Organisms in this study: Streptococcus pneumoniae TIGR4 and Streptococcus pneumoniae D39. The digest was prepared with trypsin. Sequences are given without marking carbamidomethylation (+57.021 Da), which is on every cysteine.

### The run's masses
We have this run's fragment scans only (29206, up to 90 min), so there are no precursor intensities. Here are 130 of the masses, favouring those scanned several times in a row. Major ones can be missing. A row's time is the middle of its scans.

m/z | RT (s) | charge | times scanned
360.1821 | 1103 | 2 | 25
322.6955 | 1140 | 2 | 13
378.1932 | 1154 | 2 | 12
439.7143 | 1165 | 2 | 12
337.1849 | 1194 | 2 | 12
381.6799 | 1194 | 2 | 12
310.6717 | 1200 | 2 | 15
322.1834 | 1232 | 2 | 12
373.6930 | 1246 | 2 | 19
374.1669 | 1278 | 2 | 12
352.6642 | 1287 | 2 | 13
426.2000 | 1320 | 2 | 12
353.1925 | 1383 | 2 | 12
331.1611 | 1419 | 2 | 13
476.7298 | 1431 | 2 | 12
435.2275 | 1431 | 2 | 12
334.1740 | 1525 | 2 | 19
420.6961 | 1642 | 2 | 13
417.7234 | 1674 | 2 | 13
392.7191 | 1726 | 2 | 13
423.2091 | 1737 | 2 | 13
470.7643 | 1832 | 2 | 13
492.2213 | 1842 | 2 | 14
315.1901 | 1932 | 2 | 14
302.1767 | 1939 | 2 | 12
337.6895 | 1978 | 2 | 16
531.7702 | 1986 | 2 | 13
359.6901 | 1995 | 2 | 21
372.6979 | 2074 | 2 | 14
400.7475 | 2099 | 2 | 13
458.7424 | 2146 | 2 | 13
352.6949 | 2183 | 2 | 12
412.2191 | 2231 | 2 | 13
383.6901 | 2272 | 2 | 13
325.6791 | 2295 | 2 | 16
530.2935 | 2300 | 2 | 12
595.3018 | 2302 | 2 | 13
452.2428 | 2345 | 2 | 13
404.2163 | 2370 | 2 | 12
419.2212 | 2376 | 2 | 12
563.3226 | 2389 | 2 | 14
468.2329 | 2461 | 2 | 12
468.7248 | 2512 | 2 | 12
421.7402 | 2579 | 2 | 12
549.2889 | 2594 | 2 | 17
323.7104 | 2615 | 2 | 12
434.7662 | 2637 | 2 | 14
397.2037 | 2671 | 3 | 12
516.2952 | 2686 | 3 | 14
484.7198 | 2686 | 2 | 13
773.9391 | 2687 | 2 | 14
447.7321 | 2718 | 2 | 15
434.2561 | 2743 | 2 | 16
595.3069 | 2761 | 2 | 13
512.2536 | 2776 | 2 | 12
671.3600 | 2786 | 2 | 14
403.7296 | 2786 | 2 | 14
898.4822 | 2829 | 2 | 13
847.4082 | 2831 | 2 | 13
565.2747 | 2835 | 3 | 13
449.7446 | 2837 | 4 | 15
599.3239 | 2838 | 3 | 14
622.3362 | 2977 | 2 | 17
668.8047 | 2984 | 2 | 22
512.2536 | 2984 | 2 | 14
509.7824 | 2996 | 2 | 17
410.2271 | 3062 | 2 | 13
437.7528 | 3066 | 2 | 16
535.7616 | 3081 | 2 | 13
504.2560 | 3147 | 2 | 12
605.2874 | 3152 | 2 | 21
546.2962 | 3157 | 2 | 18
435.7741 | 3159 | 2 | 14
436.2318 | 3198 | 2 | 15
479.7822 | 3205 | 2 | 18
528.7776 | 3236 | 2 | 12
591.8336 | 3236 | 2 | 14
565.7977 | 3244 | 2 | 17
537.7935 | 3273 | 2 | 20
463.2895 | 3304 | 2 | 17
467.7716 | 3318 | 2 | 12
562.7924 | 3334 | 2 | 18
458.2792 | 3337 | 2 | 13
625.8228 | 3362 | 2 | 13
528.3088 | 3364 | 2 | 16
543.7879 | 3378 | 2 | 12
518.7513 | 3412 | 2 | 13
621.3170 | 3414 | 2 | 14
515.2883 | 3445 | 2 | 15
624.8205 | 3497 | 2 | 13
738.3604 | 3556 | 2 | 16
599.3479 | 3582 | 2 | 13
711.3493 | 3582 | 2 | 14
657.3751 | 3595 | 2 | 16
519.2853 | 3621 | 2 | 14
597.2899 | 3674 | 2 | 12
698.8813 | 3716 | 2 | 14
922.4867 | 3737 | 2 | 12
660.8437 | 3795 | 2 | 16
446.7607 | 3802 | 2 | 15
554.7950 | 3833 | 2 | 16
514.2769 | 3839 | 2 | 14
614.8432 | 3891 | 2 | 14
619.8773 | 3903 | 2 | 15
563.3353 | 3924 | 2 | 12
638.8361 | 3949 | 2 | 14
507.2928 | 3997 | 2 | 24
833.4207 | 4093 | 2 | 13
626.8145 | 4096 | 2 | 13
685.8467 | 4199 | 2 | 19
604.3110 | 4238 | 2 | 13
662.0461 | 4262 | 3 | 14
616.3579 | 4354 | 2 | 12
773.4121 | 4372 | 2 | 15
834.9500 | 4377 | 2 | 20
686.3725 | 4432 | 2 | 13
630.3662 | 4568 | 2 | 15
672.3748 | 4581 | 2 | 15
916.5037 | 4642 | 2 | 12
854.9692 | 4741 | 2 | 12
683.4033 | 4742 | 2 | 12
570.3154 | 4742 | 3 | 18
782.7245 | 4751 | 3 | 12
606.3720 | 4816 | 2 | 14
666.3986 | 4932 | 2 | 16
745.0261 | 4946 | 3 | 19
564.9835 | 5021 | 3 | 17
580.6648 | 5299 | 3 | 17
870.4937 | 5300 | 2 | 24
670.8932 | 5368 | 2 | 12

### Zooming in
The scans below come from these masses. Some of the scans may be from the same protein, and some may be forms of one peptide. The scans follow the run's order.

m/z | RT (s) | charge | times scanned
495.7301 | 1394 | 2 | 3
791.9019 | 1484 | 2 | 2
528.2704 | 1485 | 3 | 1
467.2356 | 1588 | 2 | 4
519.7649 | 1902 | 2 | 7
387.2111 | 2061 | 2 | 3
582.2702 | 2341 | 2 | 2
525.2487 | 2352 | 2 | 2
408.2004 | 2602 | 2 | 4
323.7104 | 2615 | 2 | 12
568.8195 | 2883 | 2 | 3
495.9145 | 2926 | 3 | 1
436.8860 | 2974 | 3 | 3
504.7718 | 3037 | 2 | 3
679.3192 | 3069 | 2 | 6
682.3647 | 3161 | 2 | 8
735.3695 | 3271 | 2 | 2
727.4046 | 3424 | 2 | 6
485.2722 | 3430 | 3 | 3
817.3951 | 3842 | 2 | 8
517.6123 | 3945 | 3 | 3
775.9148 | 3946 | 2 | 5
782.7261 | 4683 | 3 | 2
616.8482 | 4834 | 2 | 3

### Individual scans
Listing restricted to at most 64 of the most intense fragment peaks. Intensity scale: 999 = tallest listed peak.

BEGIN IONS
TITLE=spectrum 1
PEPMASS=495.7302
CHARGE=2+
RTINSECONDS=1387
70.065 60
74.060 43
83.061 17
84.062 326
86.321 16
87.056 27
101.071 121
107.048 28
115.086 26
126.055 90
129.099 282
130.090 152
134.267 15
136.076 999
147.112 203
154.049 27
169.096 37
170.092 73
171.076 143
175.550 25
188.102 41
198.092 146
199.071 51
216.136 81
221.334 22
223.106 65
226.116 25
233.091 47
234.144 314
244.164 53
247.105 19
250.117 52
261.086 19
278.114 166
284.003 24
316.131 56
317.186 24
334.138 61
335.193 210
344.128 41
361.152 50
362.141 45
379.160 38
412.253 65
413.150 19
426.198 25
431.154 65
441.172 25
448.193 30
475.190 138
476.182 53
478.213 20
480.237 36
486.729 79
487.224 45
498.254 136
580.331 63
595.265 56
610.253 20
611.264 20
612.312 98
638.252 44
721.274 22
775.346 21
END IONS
Candidate: QSYNYTSK (99%)
Protein: Oligopeptide-binding protein AmiA (amiA, P18791)
Ions assigned: [(147.112, "y1"), (234.144, "y2"), (335.193, "y3"), (498.254, "y4"), (379.160, "b3"), (216.136, "y2-H2O"), (595.265, "y5-NH3"), (199.071, "b2-NH3"), (361.152, "b3-H2O"), (475.190, "b4-H2O"), (638.252, "b5-H2O"), (101.071, "a1"), (188.102, "a2"), (250.117, "internal YN-CO"), (278.114, "internal YN"), (441.172, "internal YNY"), (74.060, "imm T"), (87.056, "imm N"), (136.076, "imm Y")]

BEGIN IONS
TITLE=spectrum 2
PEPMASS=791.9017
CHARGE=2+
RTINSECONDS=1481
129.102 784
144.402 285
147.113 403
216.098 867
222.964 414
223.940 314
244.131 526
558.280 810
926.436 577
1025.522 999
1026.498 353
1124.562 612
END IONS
Candidate: SQDKVVTKEEYEK (90%)
Protein: Oligopeptide-binding protein AmiA (amiA, P18791)
Ions assigned: [(147.113, "y1"), (926.436, "y7"), (1025.522, "y8"), (1124.562, "y9"), (216.098, "b2"), (558.280, "b5"), (129.102, "y1-H2O")]

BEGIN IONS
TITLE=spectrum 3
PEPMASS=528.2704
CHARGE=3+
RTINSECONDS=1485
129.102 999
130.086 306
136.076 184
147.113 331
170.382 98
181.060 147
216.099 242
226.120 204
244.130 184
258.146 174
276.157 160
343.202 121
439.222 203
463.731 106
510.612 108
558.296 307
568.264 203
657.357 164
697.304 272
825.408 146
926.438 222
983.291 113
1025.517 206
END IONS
The same neutral mass as scan 2, in a different charge state and at about the same time. The peaks in common include scan 2's b2, y1, y7 and y8.
Candidate: SQDKVVTKEEYEK (99%)
Protein: Oligopeptide-binding protein AmiA (amiA, P18791)
Ions assigned: [(147.113, "y1"), (276.157, "y2"), (439.222, "y3"), (568.264, "y4"), (697.304, "y5"), (825.408, "y6"), (926.438, "y7"), (463.731, "y7++"), (1025.517, "y8"), (216.099, "b2"), (558.296, "b5"), (657.357, "b6"), (129.102, "y1-H2O"), (130.086, "y1-NH3"), (258.146, "y2-H2O"), (244.130, "internal DK"), (343.202, "internal DKV"), (136.076, "imm Y")]

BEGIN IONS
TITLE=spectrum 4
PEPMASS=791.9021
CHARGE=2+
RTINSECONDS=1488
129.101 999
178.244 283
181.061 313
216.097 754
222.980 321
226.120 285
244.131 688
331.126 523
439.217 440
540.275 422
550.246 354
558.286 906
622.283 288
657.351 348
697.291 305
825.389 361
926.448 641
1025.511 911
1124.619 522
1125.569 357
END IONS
Same neutral mass as scan 3, in a different charge state and at about the same time. Recurring here: scan 3's b2, b5, b6, y3, y5, y6, y7 and y8.
Candidate: SQDKVVTKEEYEK (99%)
Protein: Oligopeptide-binding protein AmiA (amiA, P18791)
Ions assigned: [(439.217, "y3"), (697.291, "y5"), (825.389, "y6"), (926.448, "y7"), (1025.511, "y8"), (216.097, "b2"), (331.126, "b3"), (558.286, "b5"), (657.351, "b6"), (129.101, "y1-H2O"), (550.246, "y4-H2O"), (540.275, "b5-H2O")]

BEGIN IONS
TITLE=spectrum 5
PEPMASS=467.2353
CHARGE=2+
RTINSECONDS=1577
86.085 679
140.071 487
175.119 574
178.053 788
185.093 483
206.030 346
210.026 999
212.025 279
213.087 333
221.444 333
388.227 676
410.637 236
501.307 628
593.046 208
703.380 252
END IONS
Candidate: ETSDLNVR (99%)
Protein: Oligopeptide-binding protein AmiA (amiA, P18791)
Ions assigned: [(175.119, "y1"), (388.227, "y3"), (501.307, "y4"), (703.380, "y6"), (213.087, "b2-H2O")]

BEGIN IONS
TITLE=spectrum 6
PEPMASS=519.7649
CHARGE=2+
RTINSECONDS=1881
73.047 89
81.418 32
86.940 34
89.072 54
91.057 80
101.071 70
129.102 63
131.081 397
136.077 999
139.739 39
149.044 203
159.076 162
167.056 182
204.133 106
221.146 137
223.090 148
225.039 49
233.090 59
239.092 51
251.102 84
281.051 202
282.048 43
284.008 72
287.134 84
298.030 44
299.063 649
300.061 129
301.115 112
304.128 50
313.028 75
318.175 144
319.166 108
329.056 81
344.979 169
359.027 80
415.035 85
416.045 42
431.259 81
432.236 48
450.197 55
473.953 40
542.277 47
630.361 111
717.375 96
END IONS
Candidate: SAYSAQINGK (99%)
Protein: Oligopeptide-binding protein AmiA (amiA, P18791)
Ions assigned: [(204.133, "y2"), (318.175, "y3"), (431.259, "y4"), (630.361, "y6"), (717.375, "y7"), (159.076, "b2"), (129.102, "y1-H2O"), (304.128, "b3-H2O"), (131.081, "a2"), (287.134, "internal SAQ"), (450.197, "internal YSAQ"), (101.071, "imm Q"), (136.077, "imm Y")]

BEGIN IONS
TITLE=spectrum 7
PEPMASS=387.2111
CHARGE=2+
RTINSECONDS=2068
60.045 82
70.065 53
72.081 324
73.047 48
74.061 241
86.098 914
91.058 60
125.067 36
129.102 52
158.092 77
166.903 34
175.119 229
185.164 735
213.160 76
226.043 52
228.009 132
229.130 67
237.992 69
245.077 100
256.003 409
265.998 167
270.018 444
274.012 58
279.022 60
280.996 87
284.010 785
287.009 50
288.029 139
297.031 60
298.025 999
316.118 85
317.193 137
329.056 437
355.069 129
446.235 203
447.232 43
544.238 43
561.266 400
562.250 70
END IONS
Candidate: LVDEAAR (98%)
Protein: Oligopeptide-binding protein AmiA (amiA, P18791)
Ions assigned: [(175.119, "y1"), (317.193, "y3"), (446.235, "y4"), (561.266, "y5"), (213.160, "b2"), (158.092, "y1-NH3"), (229.130, "y2-NH3"), (544.238, "y5-NH3"), (185.164, "a2"), (72.081, "imm V"), (86.098, "imm L/I")]

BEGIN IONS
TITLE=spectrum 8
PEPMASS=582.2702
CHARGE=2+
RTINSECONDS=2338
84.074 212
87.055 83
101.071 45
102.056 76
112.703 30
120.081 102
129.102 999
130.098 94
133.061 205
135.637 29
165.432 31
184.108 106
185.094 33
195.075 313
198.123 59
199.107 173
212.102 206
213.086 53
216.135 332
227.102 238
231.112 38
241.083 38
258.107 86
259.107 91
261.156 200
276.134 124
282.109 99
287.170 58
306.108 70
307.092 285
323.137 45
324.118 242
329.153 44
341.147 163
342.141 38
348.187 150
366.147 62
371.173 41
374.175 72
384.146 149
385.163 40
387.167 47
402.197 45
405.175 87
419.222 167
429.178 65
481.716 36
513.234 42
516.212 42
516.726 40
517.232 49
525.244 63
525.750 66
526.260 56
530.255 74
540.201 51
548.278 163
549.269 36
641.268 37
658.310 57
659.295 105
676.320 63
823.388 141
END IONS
Candidate: NPEFQEASKN (99%)
Protein: L-lactate dehydrogenase (ldh, Q04K99)
Ions assigned: [(133.061, "y1"), (261.156, "y2"), (348.187, "y3"), (419.222, "y4"), (548.278, "y5"), (676.320, "y6"), (823.388, "y7"), (525.244, "y9++"), (212.102, "b2"), (341.147, "b3"), (402.197, "y4-NH3"), (530.255, "y5-H2O"), (658.310, "y6-H2O"), (659.295, "y6-NH3"), (516.726, "y9-NH3++"), (195.075, "b2-NH3"), (323.137, "b3-H2O"), (324.118, "b3-NH3"), (87.055, "a1"), (184.108, "a2"), (287.170, "internal ASK"), (387.167, "internal EFQ-H2O"), (405.175, "internal EFQ"), (101.071, "imm Q"), (102.056, "imm E"), (120.081, "imm F"), (517.232, "y9-NH3++ isotope")]

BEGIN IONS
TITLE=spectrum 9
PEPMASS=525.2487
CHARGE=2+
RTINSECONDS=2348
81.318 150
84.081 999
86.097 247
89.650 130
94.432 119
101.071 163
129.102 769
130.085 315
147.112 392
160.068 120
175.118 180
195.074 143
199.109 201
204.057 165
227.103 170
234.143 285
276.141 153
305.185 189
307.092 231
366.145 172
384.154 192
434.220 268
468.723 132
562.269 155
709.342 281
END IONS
Against scan 8, the neutral mass is about 114.04 Da lighter. Shifted by that mass: scan 8's y2 to 147.112 (y1 here), y3 to 234.143 (y2 here), y4 to 305.185 (y3 here), y6 to 562.269 (y5 here), y7 to 709.342 (y6 here).
Candidate: NPEFQEASK (99%)
Protein: L-lactate dehydrogenase (ldh, Q04K99)
Ions assigned: [(147.112, "y1"), (234.143, "y2"), (305.185, "y3"), (434.220, "y4"), (562.269, "y5"), (709.342, "y6"), (129.102, "y1-H2O"), (130.085, "y1-NH3"), (195.074, "b2-NH3"), (84.081, "imm K-NH3"), (101.071, "imm Q")]

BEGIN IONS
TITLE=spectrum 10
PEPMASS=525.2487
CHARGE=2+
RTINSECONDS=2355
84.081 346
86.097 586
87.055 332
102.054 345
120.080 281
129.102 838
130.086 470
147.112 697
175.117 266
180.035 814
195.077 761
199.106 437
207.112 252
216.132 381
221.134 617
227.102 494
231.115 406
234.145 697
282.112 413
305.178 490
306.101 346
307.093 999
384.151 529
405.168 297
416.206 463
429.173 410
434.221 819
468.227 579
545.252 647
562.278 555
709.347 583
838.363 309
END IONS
The same precursor as scan 9 and at about the same time. The peaks in common include that scan's y1, y2, y3, y4, y5 and y6.
Candidate: NPEFQEASK (99%)
Protein: L-lactate dehydrogenase (ldh, Q04K99)
Ions assigned: [(147.112, "y1"), (234.145, "y2"), (305.178, "y3"), (434.221, "y4"), (562.278, "y5"), (709.347, "y6"), (468.227, "y8++"), (129.102, "y1-H2O"), (130.086, "y1-NH3"), (216.132, "y2-H2O"), (416.206, "y4-H2O"), (545.252, "y5-NH3"), (195.077, "b2-NH3"), (87.055, "a1"), (199.106, "internal PE-CO"), (227.102, "internal PE"), (84.081, "imm K-NH3"), (102.054, "imm E"), (120.080, "imm F")]

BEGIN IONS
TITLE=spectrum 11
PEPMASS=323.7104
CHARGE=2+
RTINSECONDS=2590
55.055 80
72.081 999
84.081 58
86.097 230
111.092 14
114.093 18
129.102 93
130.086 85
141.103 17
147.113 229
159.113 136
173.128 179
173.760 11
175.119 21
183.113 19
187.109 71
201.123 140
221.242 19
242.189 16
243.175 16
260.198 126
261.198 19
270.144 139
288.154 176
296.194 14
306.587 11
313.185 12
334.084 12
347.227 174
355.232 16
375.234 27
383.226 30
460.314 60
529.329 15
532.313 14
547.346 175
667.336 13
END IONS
Candidate: no confident match

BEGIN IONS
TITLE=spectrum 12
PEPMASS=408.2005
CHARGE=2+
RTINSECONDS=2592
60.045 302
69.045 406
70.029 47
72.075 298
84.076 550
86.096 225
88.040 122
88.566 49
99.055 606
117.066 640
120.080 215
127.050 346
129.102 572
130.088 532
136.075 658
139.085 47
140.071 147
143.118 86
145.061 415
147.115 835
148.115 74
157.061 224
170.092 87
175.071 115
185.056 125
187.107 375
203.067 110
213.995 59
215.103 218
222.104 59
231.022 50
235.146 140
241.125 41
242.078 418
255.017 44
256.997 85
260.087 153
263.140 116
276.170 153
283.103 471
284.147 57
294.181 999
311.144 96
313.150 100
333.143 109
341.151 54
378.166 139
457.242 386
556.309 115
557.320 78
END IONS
Candidate: GSDVYFK (99%)
Protein: Oligopeptide-binding protein AmiA (amiA, P18791)
Ions assigned: [(147.115, "y1"), (294.181, "y2"), (457.242, "y3"), (556.309, "y4"), (145.061, "b2"), (260.087, "b3"), (129.102, "y1-H2O"), (130.088, "y1-NH3"), (276.170, "y2-H2O"), (127.050, "b2-H2O"), (242.078, "b3-H2O"), (341.151, "b4-H2O"), (117.066, "a2"), (175.071, "internal SD-CO"), (185.056, "internal SD-H2O"), (187.107, "internal DV-CO"), (203.067, "internal SD"), (215.103, "internal DV"), (263.140, "internal VY"), (378.166, "internal DVY"), (60.045, "imm S"), (88.040, "imm D"), (120.080, "imm F"), (136.075, "imm Y")]

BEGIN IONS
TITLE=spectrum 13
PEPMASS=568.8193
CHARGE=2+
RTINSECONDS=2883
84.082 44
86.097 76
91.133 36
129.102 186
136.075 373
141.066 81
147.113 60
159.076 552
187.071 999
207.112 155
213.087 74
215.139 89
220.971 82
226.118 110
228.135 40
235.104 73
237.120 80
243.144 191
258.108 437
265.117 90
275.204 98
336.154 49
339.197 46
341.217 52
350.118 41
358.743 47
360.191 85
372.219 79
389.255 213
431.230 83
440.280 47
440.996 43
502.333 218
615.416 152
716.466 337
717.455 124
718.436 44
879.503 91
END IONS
Candidate: DAAYTIINKK (99%)
Protein: L-lactate dehydrogenase (ldh, Q04K99)
Ions assigned: [(147.113, "y1"), (275.204, "y2"), (502.333, "y4"), (615.416, "y5"), (716.466, "y6"), (187.071, "b2"), (258.108, "b3"), (129.102, "y1-H2O"), (159.076, "a2"), (215.139, "internal TI"), (228.135, "internal IN"), (243.144, "internal NK"), (265.117, "internal YT"), (336.154, "internal AYT"), (341.217, "internal IIN"), (84.082, "imm K-NH3"), (86.097, "imm L/I"), (136.075, "imm Y")]

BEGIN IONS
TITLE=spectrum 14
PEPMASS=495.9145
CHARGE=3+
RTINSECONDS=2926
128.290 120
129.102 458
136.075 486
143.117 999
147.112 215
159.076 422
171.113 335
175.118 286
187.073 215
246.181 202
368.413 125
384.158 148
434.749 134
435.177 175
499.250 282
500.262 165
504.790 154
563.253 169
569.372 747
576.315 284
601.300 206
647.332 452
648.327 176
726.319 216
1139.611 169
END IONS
Candidate: KSEAM(ox)YLAENSVK (90%)
Protein: Oligopeptide-binding protein AmiA (amiA, P18791)
Ions assigned: [(147.112, "y1"), (246.181, "y2"), (647.332, "y6"), (563.253, "b5"), (726.319, "b6"), (129.102, "y1-H2O"), (499.250, "b5-CH4SO"), (136.075, "imm Y")]

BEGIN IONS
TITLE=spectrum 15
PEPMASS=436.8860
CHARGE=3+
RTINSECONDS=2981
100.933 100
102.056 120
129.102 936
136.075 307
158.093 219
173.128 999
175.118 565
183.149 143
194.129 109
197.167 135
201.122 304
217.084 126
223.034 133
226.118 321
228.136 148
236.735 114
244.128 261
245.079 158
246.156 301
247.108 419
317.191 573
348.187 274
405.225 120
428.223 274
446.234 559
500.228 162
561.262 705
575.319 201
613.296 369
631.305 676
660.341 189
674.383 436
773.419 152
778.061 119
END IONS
Compared with scan 7, this peptide measures about 535.23 Da heavier. Recurring here: scan 7's y1, y3, y4 and y5.
Candidate: EYDKLVDEAAR (99%)
Protein: Oligopeptide-binding protein AmiA (amiA, P18791)
Ions assigned: [(175.118, "y1"), (246.156, "y2"), (317.191, "y3"), (446.234, "y4"), (561.262, "y5"), (660.341, "y6"), (773.419, "y7"), (158.093, "y1-NH3"), (428.223, "y4-H2O"), (631.305, "b5-H2O"), (102.056, "a1"), (244.128, "internal DK"), (136.075, "imm Y")]

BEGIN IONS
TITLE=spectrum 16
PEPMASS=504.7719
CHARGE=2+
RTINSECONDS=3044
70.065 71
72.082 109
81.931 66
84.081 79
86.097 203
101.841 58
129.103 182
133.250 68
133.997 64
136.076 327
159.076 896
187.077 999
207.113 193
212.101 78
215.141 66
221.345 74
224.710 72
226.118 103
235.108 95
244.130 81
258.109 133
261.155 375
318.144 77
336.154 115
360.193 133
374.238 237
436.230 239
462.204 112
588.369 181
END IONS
Relative to scan 13, this peptide measures about 128.09 Da lighter. Recurring here: scan 13's b3. Shifted by that mass: that scan's y4 to 374.238 (y3 here), y6 to 588.369 (y5 here).
Candidate: DAAYTIINK (99%)
Protein: L-lactate dehydrogenase (ldh, Q04K99)
Ions assigned: [(261.155, "y2"), (374.238, "y3"), (588.369, "y5"), (258.109, "b3"), (129.103, "y1-H2O"), (244.130, "y2-NH3"), (159.076, "a2"), (207.113, "internal AY-CO"), (215.141, "internal TI"), (235.108, "internal AY"), (318.144, "internal AYT-H2O"), (336.154, "internal AYT"), (84.081, "imm K-NH3"), (86.097, "imm L/I"), (136.076, "imm Y")]

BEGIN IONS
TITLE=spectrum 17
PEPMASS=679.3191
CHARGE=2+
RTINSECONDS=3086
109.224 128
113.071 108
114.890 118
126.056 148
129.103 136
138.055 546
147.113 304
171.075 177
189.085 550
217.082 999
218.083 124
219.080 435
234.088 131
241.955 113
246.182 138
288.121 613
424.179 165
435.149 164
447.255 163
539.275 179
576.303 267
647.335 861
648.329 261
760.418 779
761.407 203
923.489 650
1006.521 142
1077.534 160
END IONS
Compared with scan 14, this peptide measures about 128.10 Da lighter. The peaks in common include that scan's y1, y2 and y6. Shifted by that mass: that scan's b5 to 435.149 (b4 here).
Candidate: SEAM(ox)YLAENSVK (99%)
Protein: Oligopeptide-binding protein AmiA (amiA, P18791)
Ions assigned: [(147.113, "y1"), (246.182, "y2"), (447.255, "y4"), (576.303, "y5"), (647.335, "y6"), (760.418, "y7"), (923.489, "y8"), (217.082, "b2"), (288.121, "b3"), (435.149, "b4"), (129.103, "y1-H2O"), (1006.521, "y9-CH4SO"), (189.085, "a2"), (219.080, "internal AM(ox)"), (218.083, "b2 isotope")]

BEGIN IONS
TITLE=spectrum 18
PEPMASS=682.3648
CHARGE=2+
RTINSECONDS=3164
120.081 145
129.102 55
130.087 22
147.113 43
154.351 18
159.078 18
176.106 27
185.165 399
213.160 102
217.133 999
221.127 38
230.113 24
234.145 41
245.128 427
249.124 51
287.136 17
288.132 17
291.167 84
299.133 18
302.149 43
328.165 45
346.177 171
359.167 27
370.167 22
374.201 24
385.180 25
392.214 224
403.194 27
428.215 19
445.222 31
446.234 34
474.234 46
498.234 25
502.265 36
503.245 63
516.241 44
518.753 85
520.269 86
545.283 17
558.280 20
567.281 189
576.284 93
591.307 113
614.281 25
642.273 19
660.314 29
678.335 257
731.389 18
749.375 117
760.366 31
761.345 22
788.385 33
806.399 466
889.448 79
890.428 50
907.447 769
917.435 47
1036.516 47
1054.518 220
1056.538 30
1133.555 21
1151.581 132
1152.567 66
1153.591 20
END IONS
Candidate: IVPFTGASAQTGSK (99%)
Protein: Oligopeptide-binding protein AmiA (amiA, P18791)
Ions assigned: [(147.113, "y1"), (234.145, "y2"), (291.167, "y3"), (392.214, "y4"), (520.269, "y5"), (591.307, "y6"), (678.335, "y7"), (749.375, "y8"), (806.399, "y9"), (907.447, "y10"), (1054.518, "y11"), (1151.581, "y12"), (576.284, "y12++"), (213.160, "b2"), (129.102, "y1-H2O"), (130.087, "y1-NH3"), (374.201, "y4-H2O"), (502.265, "y5-H2O"), (503.245, "y5-NH3"), (788.385, "y9-H2O"), (889.448, "y10-H2O"), (890.428, "y10-NH3"), (445.222, "y10-H2O++"), (1036.516, "y11-H2O"), (518.753, "y11-H2O++"), (1133.555, "y12-H2O"), (567.281, "y12-H2O++"), (1056.538, "b11-NH3"), (185.165, "a2"), (159.078, "internal TG"), (217.133, "internal PF-CO"), (221.127, "internal FT-CO"), (230.113, "internal QT"), (245.128, "internal PF"), (249.124, "internal FT"), (287.136, "internal SAQ"), (328.165, "internal PFT-H2O"), (346.177, "internal PFT"), (403.194, "internal PFTG"), (474.234, "internal PFTGA"), (120.081, "imm F")]

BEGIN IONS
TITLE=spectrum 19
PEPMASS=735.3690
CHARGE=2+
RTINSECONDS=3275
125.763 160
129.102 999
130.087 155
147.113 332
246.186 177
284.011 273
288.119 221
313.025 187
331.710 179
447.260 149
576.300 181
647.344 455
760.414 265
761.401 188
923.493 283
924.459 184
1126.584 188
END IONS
Relative to scan 14, the neutral mass is about 16.00 Da lighter. Recurring here: that scan's y1, y2 and y6.
Candidate: KSEAMYLAENSVK (99%)
Protein: Oligopeptide-binding protein AmiA (amiA, P18791)
Ions assigned: [(147.113, "y1"), (246.186, "y2"), (447.260, "y4"), (576.300, "y5"), (647.344, "y6"), (760.414, "y7"), (923.493, "y8"), (129.102, "y1-H2O"), (130.087, "y1-NH3")]

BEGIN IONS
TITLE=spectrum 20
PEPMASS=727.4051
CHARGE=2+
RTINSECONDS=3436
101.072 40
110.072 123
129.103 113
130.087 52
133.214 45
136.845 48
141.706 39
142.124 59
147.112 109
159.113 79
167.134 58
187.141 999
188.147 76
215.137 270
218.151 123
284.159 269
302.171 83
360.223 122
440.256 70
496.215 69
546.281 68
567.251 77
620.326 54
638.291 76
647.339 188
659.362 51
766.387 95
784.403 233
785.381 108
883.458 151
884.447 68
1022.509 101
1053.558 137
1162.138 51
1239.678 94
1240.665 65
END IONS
Candidate: TISVGLVHTADAAAK (99%)
Protein: PTS system, mannose-specific IIC component (manM, A0A0H2ZNJ8)
Ions assigned: [(147.112, "y1"), (218.151, "y2"), (360.223, "y4"), (546.281, "y6"), (647.339, "y7"), (784.403, "y8"), (883.458, "y9"), (1053.558, "y11"), (1239.678, "y13"), (215.137, "b2"), (302.171, "b3"), (129.103, "y1-H2O"), (130.087, "y1-NH3"), (766.387, "y8-H2O"), (284.159, "b3-H2O"), (440.256, "b5-H2O"), (187.141, "a2"), (110.072, "imm H")]

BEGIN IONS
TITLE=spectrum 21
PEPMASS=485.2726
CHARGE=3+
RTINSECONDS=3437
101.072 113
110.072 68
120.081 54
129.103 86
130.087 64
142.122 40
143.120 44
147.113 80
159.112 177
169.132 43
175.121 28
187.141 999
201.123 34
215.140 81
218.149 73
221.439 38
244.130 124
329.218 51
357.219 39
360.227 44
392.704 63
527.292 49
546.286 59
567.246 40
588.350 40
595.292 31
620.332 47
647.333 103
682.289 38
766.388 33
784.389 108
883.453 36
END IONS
Same neutral mass as scan 20, at another charge and at about the same time. The peaks in common include that scan's b2, y1, y2, y4, y6, y7, y8 and y9.
Candidate: TISVGLVHTADAAAK (99%)
Protein: PTS system, mannose-specific IIC component (manM, A0A0H2ZNJ8)
Ions assigned: [(147.113, "y1"), (218.149, "y2"), (360.227, "y4"), (546.286, "y6"), (647.333, "y7"), (784.389, "y8"), (392.704, "y8++"), (883.453, "y9"), (527.292, "y11++"), (620.332, "y13++"), (215.140, "b2"), (129.103, "y1-H2O"), (130.087, "y1-NH3"), (201.123, "y2-NH3"), (766.388, "y8-H2O"), (187.141, "a2"), (244.130, "internal SVG"), (110.072, "imm H")]

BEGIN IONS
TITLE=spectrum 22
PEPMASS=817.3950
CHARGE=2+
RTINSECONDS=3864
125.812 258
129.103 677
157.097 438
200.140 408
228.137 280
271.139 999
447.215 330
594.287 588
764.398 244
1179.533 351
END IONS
Candidate: GVNLADGQDGLFNADK (90%)
Protein: Oligopeptide-binding protein AmiA (amiA, P18791)
Ions assigned: [(447.215, "y4"), (594.287, "y5"), (764.398, "y7"), (1179.533, "y11"), (157.097, "b2"), (271.139, "b3"), (129.103, "a2")]

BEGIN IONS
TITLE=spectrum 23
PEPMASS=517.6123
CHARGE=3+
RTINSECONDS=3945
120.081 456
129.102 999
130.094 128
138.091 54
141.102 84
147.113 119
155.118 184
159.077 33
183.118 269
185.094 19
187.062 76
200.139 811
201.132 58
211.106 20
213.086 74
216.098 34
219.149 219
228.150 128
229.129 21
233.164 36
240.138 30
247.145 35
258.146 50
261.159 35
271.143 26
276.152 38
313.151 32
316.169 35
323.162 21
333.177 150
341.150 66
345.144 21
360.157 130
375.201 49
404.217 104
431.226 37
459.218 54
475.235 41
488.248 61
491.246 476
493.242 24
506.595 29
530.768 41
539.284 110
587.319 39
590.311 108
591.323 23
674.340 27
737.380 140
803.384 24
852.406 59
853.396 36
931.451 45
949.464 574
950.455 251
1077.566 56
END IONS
Candidate: NLFVKPDFVSAGEK (99%)
Protein: Oligopeptide-binding protein AmiA (amiA, P18791)
Ions assigned: [(147.113, "y1"), (276.152, "y2"), (333.177, "y3"), (404.217, "y4"), (491.246, "y5"), (590.311, "y6"), (737.380, "y7"), (852.406, "y8"), (949.464, "y9"), (475.235, "y9++"), (1077.566, "y10"), (539.284, "y10++"), (375.201, "b3"), (129.102, "y1-H2O"), (258.146, "y2-H2O"), (931.451, "y9-H2O"), (530.768, "y10-NH3++"), (211.106, "b2-NH3"), (200.139, "a2"), (159.077, "internal SA"), (213.086, "internal PD"), (216.098, "internal SAG"), (219.149, "internal FV-CO"), (233.164, "internal LF-CO"), (247.145, "internal FV"), (261.159, "internal LF"), (360.157, "internal PDF"), (488.248, "internal KPDF"), (120.081, "imm F")]

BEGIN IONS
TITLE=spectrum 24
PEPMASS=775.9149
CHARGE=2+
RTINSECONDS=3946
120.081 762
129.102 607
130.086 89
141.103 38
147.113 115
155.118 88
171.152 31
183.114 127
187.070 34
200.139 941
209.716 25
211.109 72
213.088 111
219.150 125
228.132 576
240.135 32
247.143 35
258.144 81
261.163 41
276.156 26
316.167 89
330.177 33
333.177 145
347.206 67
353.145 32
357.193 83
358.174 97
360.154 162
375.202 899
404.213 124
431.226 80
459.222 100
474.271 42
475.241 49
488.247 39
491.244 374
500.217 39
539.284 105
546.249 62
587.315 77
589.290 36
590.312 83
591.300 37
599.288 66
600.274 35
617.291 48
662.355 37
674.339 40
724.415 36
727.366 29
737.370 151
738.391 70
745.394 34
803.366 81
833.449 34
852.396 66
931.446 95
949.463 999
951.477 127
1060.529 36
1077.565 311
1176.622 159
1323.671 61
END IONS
Same neutral mass as scan 23, at another charge and at about the same time. The peaks in common include scan 23's y5, y6, y7, y8, y9, y9++, y10 and y10++.
Candidate: NLFVKPDFVSAGEK (99%)
Protein: Oligopeptide-binding protein AmiA (amiA, P18791)
Ions assigned: [(147.113, "y1"), (276.156, "y2"), (333.177, "y3"), (404.213, "y4"), (491.244, "y5"), (590.312, "y6"), (737.370, "y7"), (852.396, "y8"), (949.463, "y9"), (475.241, "y9++"), (1077.565, "y10"), (539.284, "y10++"), (1176.622, "y11"), (1323.671, "y12"), (662.355, "y12++"), (228.132, "b2"), (375.202, "b3"), (474.271, "b4"), (129.102, "y1-H2O"), (130.086, "y1-NH3"), (258.144, "y2-H2O"), (931.446, "y9-H2O"), (1060.529, "y10-NH3"), (211.109, "b2-NH3"), (357.193, "b3-H2O"), (358.174, "b3-NH3"), (200.139, "a2"), (347.206, "a3"), (187.070, "internal GE"), (213.088, "internal PD"), (219.150, "internal FV-CO"), (247.143, "internal FV"), (360.154, "internal PDF"), (459.222, "internal PDFV"), (488.247, "internal KPDF"), (617.291, "internal PDFVSA"), (120.081, "imm F")]

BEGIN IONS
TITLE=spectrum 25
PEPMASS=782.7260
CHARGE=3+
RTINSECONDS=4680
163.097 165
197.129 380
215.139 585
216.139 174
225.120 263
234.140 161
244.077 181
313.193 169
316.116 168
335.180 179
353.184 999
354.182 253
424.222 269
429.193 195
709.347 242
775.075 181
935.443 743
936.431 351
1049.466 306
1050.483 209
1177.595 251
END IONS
Candidate: ELQAIIDEAWKNPEFQEASK (60%)
Protein: L-lactate dehydrogenase (ldh, Q04K99), if the peptide is right
Ions assigned: [(709.347, "y6"), (935.443, "y8"), (1177.595, "y10"), (225.120, "b2-H2O"), (353.184, "b3-H2O"), (424.222, "b4-H2O"), (215.139, "a2"), (316.116, "internal DEA")]

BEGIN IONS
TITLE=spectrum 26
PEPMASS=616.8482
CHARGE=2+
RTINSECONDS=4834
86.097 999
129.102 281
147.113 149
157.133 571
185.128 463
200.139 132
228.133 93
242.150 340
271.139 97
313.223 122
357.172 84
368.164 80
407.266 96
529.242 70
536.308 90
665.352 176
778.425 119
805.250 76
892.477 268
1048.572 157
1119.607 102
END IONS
Candidate: IAGVNLEEFLK (99%)
Protein: L-lactate dehydrogenase (ldh, Q04K99)
Ions assigned: [(147.113, "y1"), (407.266, "y3"), (536.308, "y4"), (665.352, "y5"), (778.425, "y6"), (892.477, "y7"), (1048.572, "y9"), (1119.607, "y10"), (185.128, "b2"), (242.150, "b3"), (129.102, "y1-H2O"), (157.133, "a2"), (200.139, "internal NL-CO"), (228.133, "internal NL"), (271.139, "internal GVN"), (86.097, "imm L/I")]

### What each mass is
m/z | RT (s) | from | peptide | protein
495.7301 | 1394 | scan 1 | QSYNYTSK | amiA
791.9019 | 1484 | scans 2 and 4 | SQDKVVTKEEYEK | amiA
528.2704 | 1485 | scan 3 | SQDKVVTKEEYEK | amiA
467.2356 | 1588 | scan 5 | ETSDLNVR | amiA
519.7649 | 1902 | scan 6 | SAYSAQINGK | amiA
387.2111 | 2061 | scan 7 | LVDEAAR | amiA
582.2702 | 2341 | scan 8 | NPEFQEASKN | ldh
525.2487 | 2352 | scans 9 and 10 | NPEFQEASK | ldh
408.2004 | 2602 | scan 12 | GSDVYFK | amiA
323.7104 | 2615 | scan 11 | unlabelled | -
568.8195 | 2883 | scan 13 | DAAYTIINKK | ldh
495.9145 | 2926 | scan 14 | KSEAM(ox)YLAENSVK | amiA
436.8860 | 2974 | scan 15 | EYDKLVDEAAR | amiA
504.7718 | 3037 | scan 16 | DAAYTIINK | ldh
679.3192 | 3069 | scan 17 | SEAM(ox)YLAENSVK | amiA
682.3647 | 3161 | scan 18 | IVPFTGASAQTGSK | amiA
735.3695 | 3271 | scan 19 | KSEAMYLAENSVK | amiA
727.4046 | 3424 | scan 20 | TISVGLVHTADAAAK | manM
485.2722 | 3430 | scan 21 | TISVGLVHTADAAAK | manM
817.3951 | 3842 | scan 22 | GVNLADGQDGLFNADK | amiA
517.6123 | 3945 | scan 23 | NLFVKPDFVSAGEK | amiA
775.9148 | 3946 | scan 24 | NLFVKPDFVSAGEK | amiA
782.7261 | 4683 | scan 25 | ELQAIIDEAWKNPEFQEASK (uncertain) | ldh, if the peptide is right
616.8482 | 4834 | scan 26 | IAGVNLEEFLK | ldh

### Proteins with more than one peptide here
- Scans 1, 2, 3, 4, 5, 6, 7, 12, 14, 15, 17, 18, 19, 22, 23 and 24: 12 peptides of Oligopeptide-binding protein AmiA (amiA, P18791). These scans cover residues 132-144, 314-321, 350-359, 368-381, 400-415, 547-565, 598-618 and 622-634 of its 659 residues.
- Scans 8, 9, 10, 13, 16 and 26: 5 peptides of L-lactate dehydrogenase (ldh, Q04K99). These scans cover residues 194-204, 223-232 and 319-328 of its 328 residues. Scan 25 may belong here too.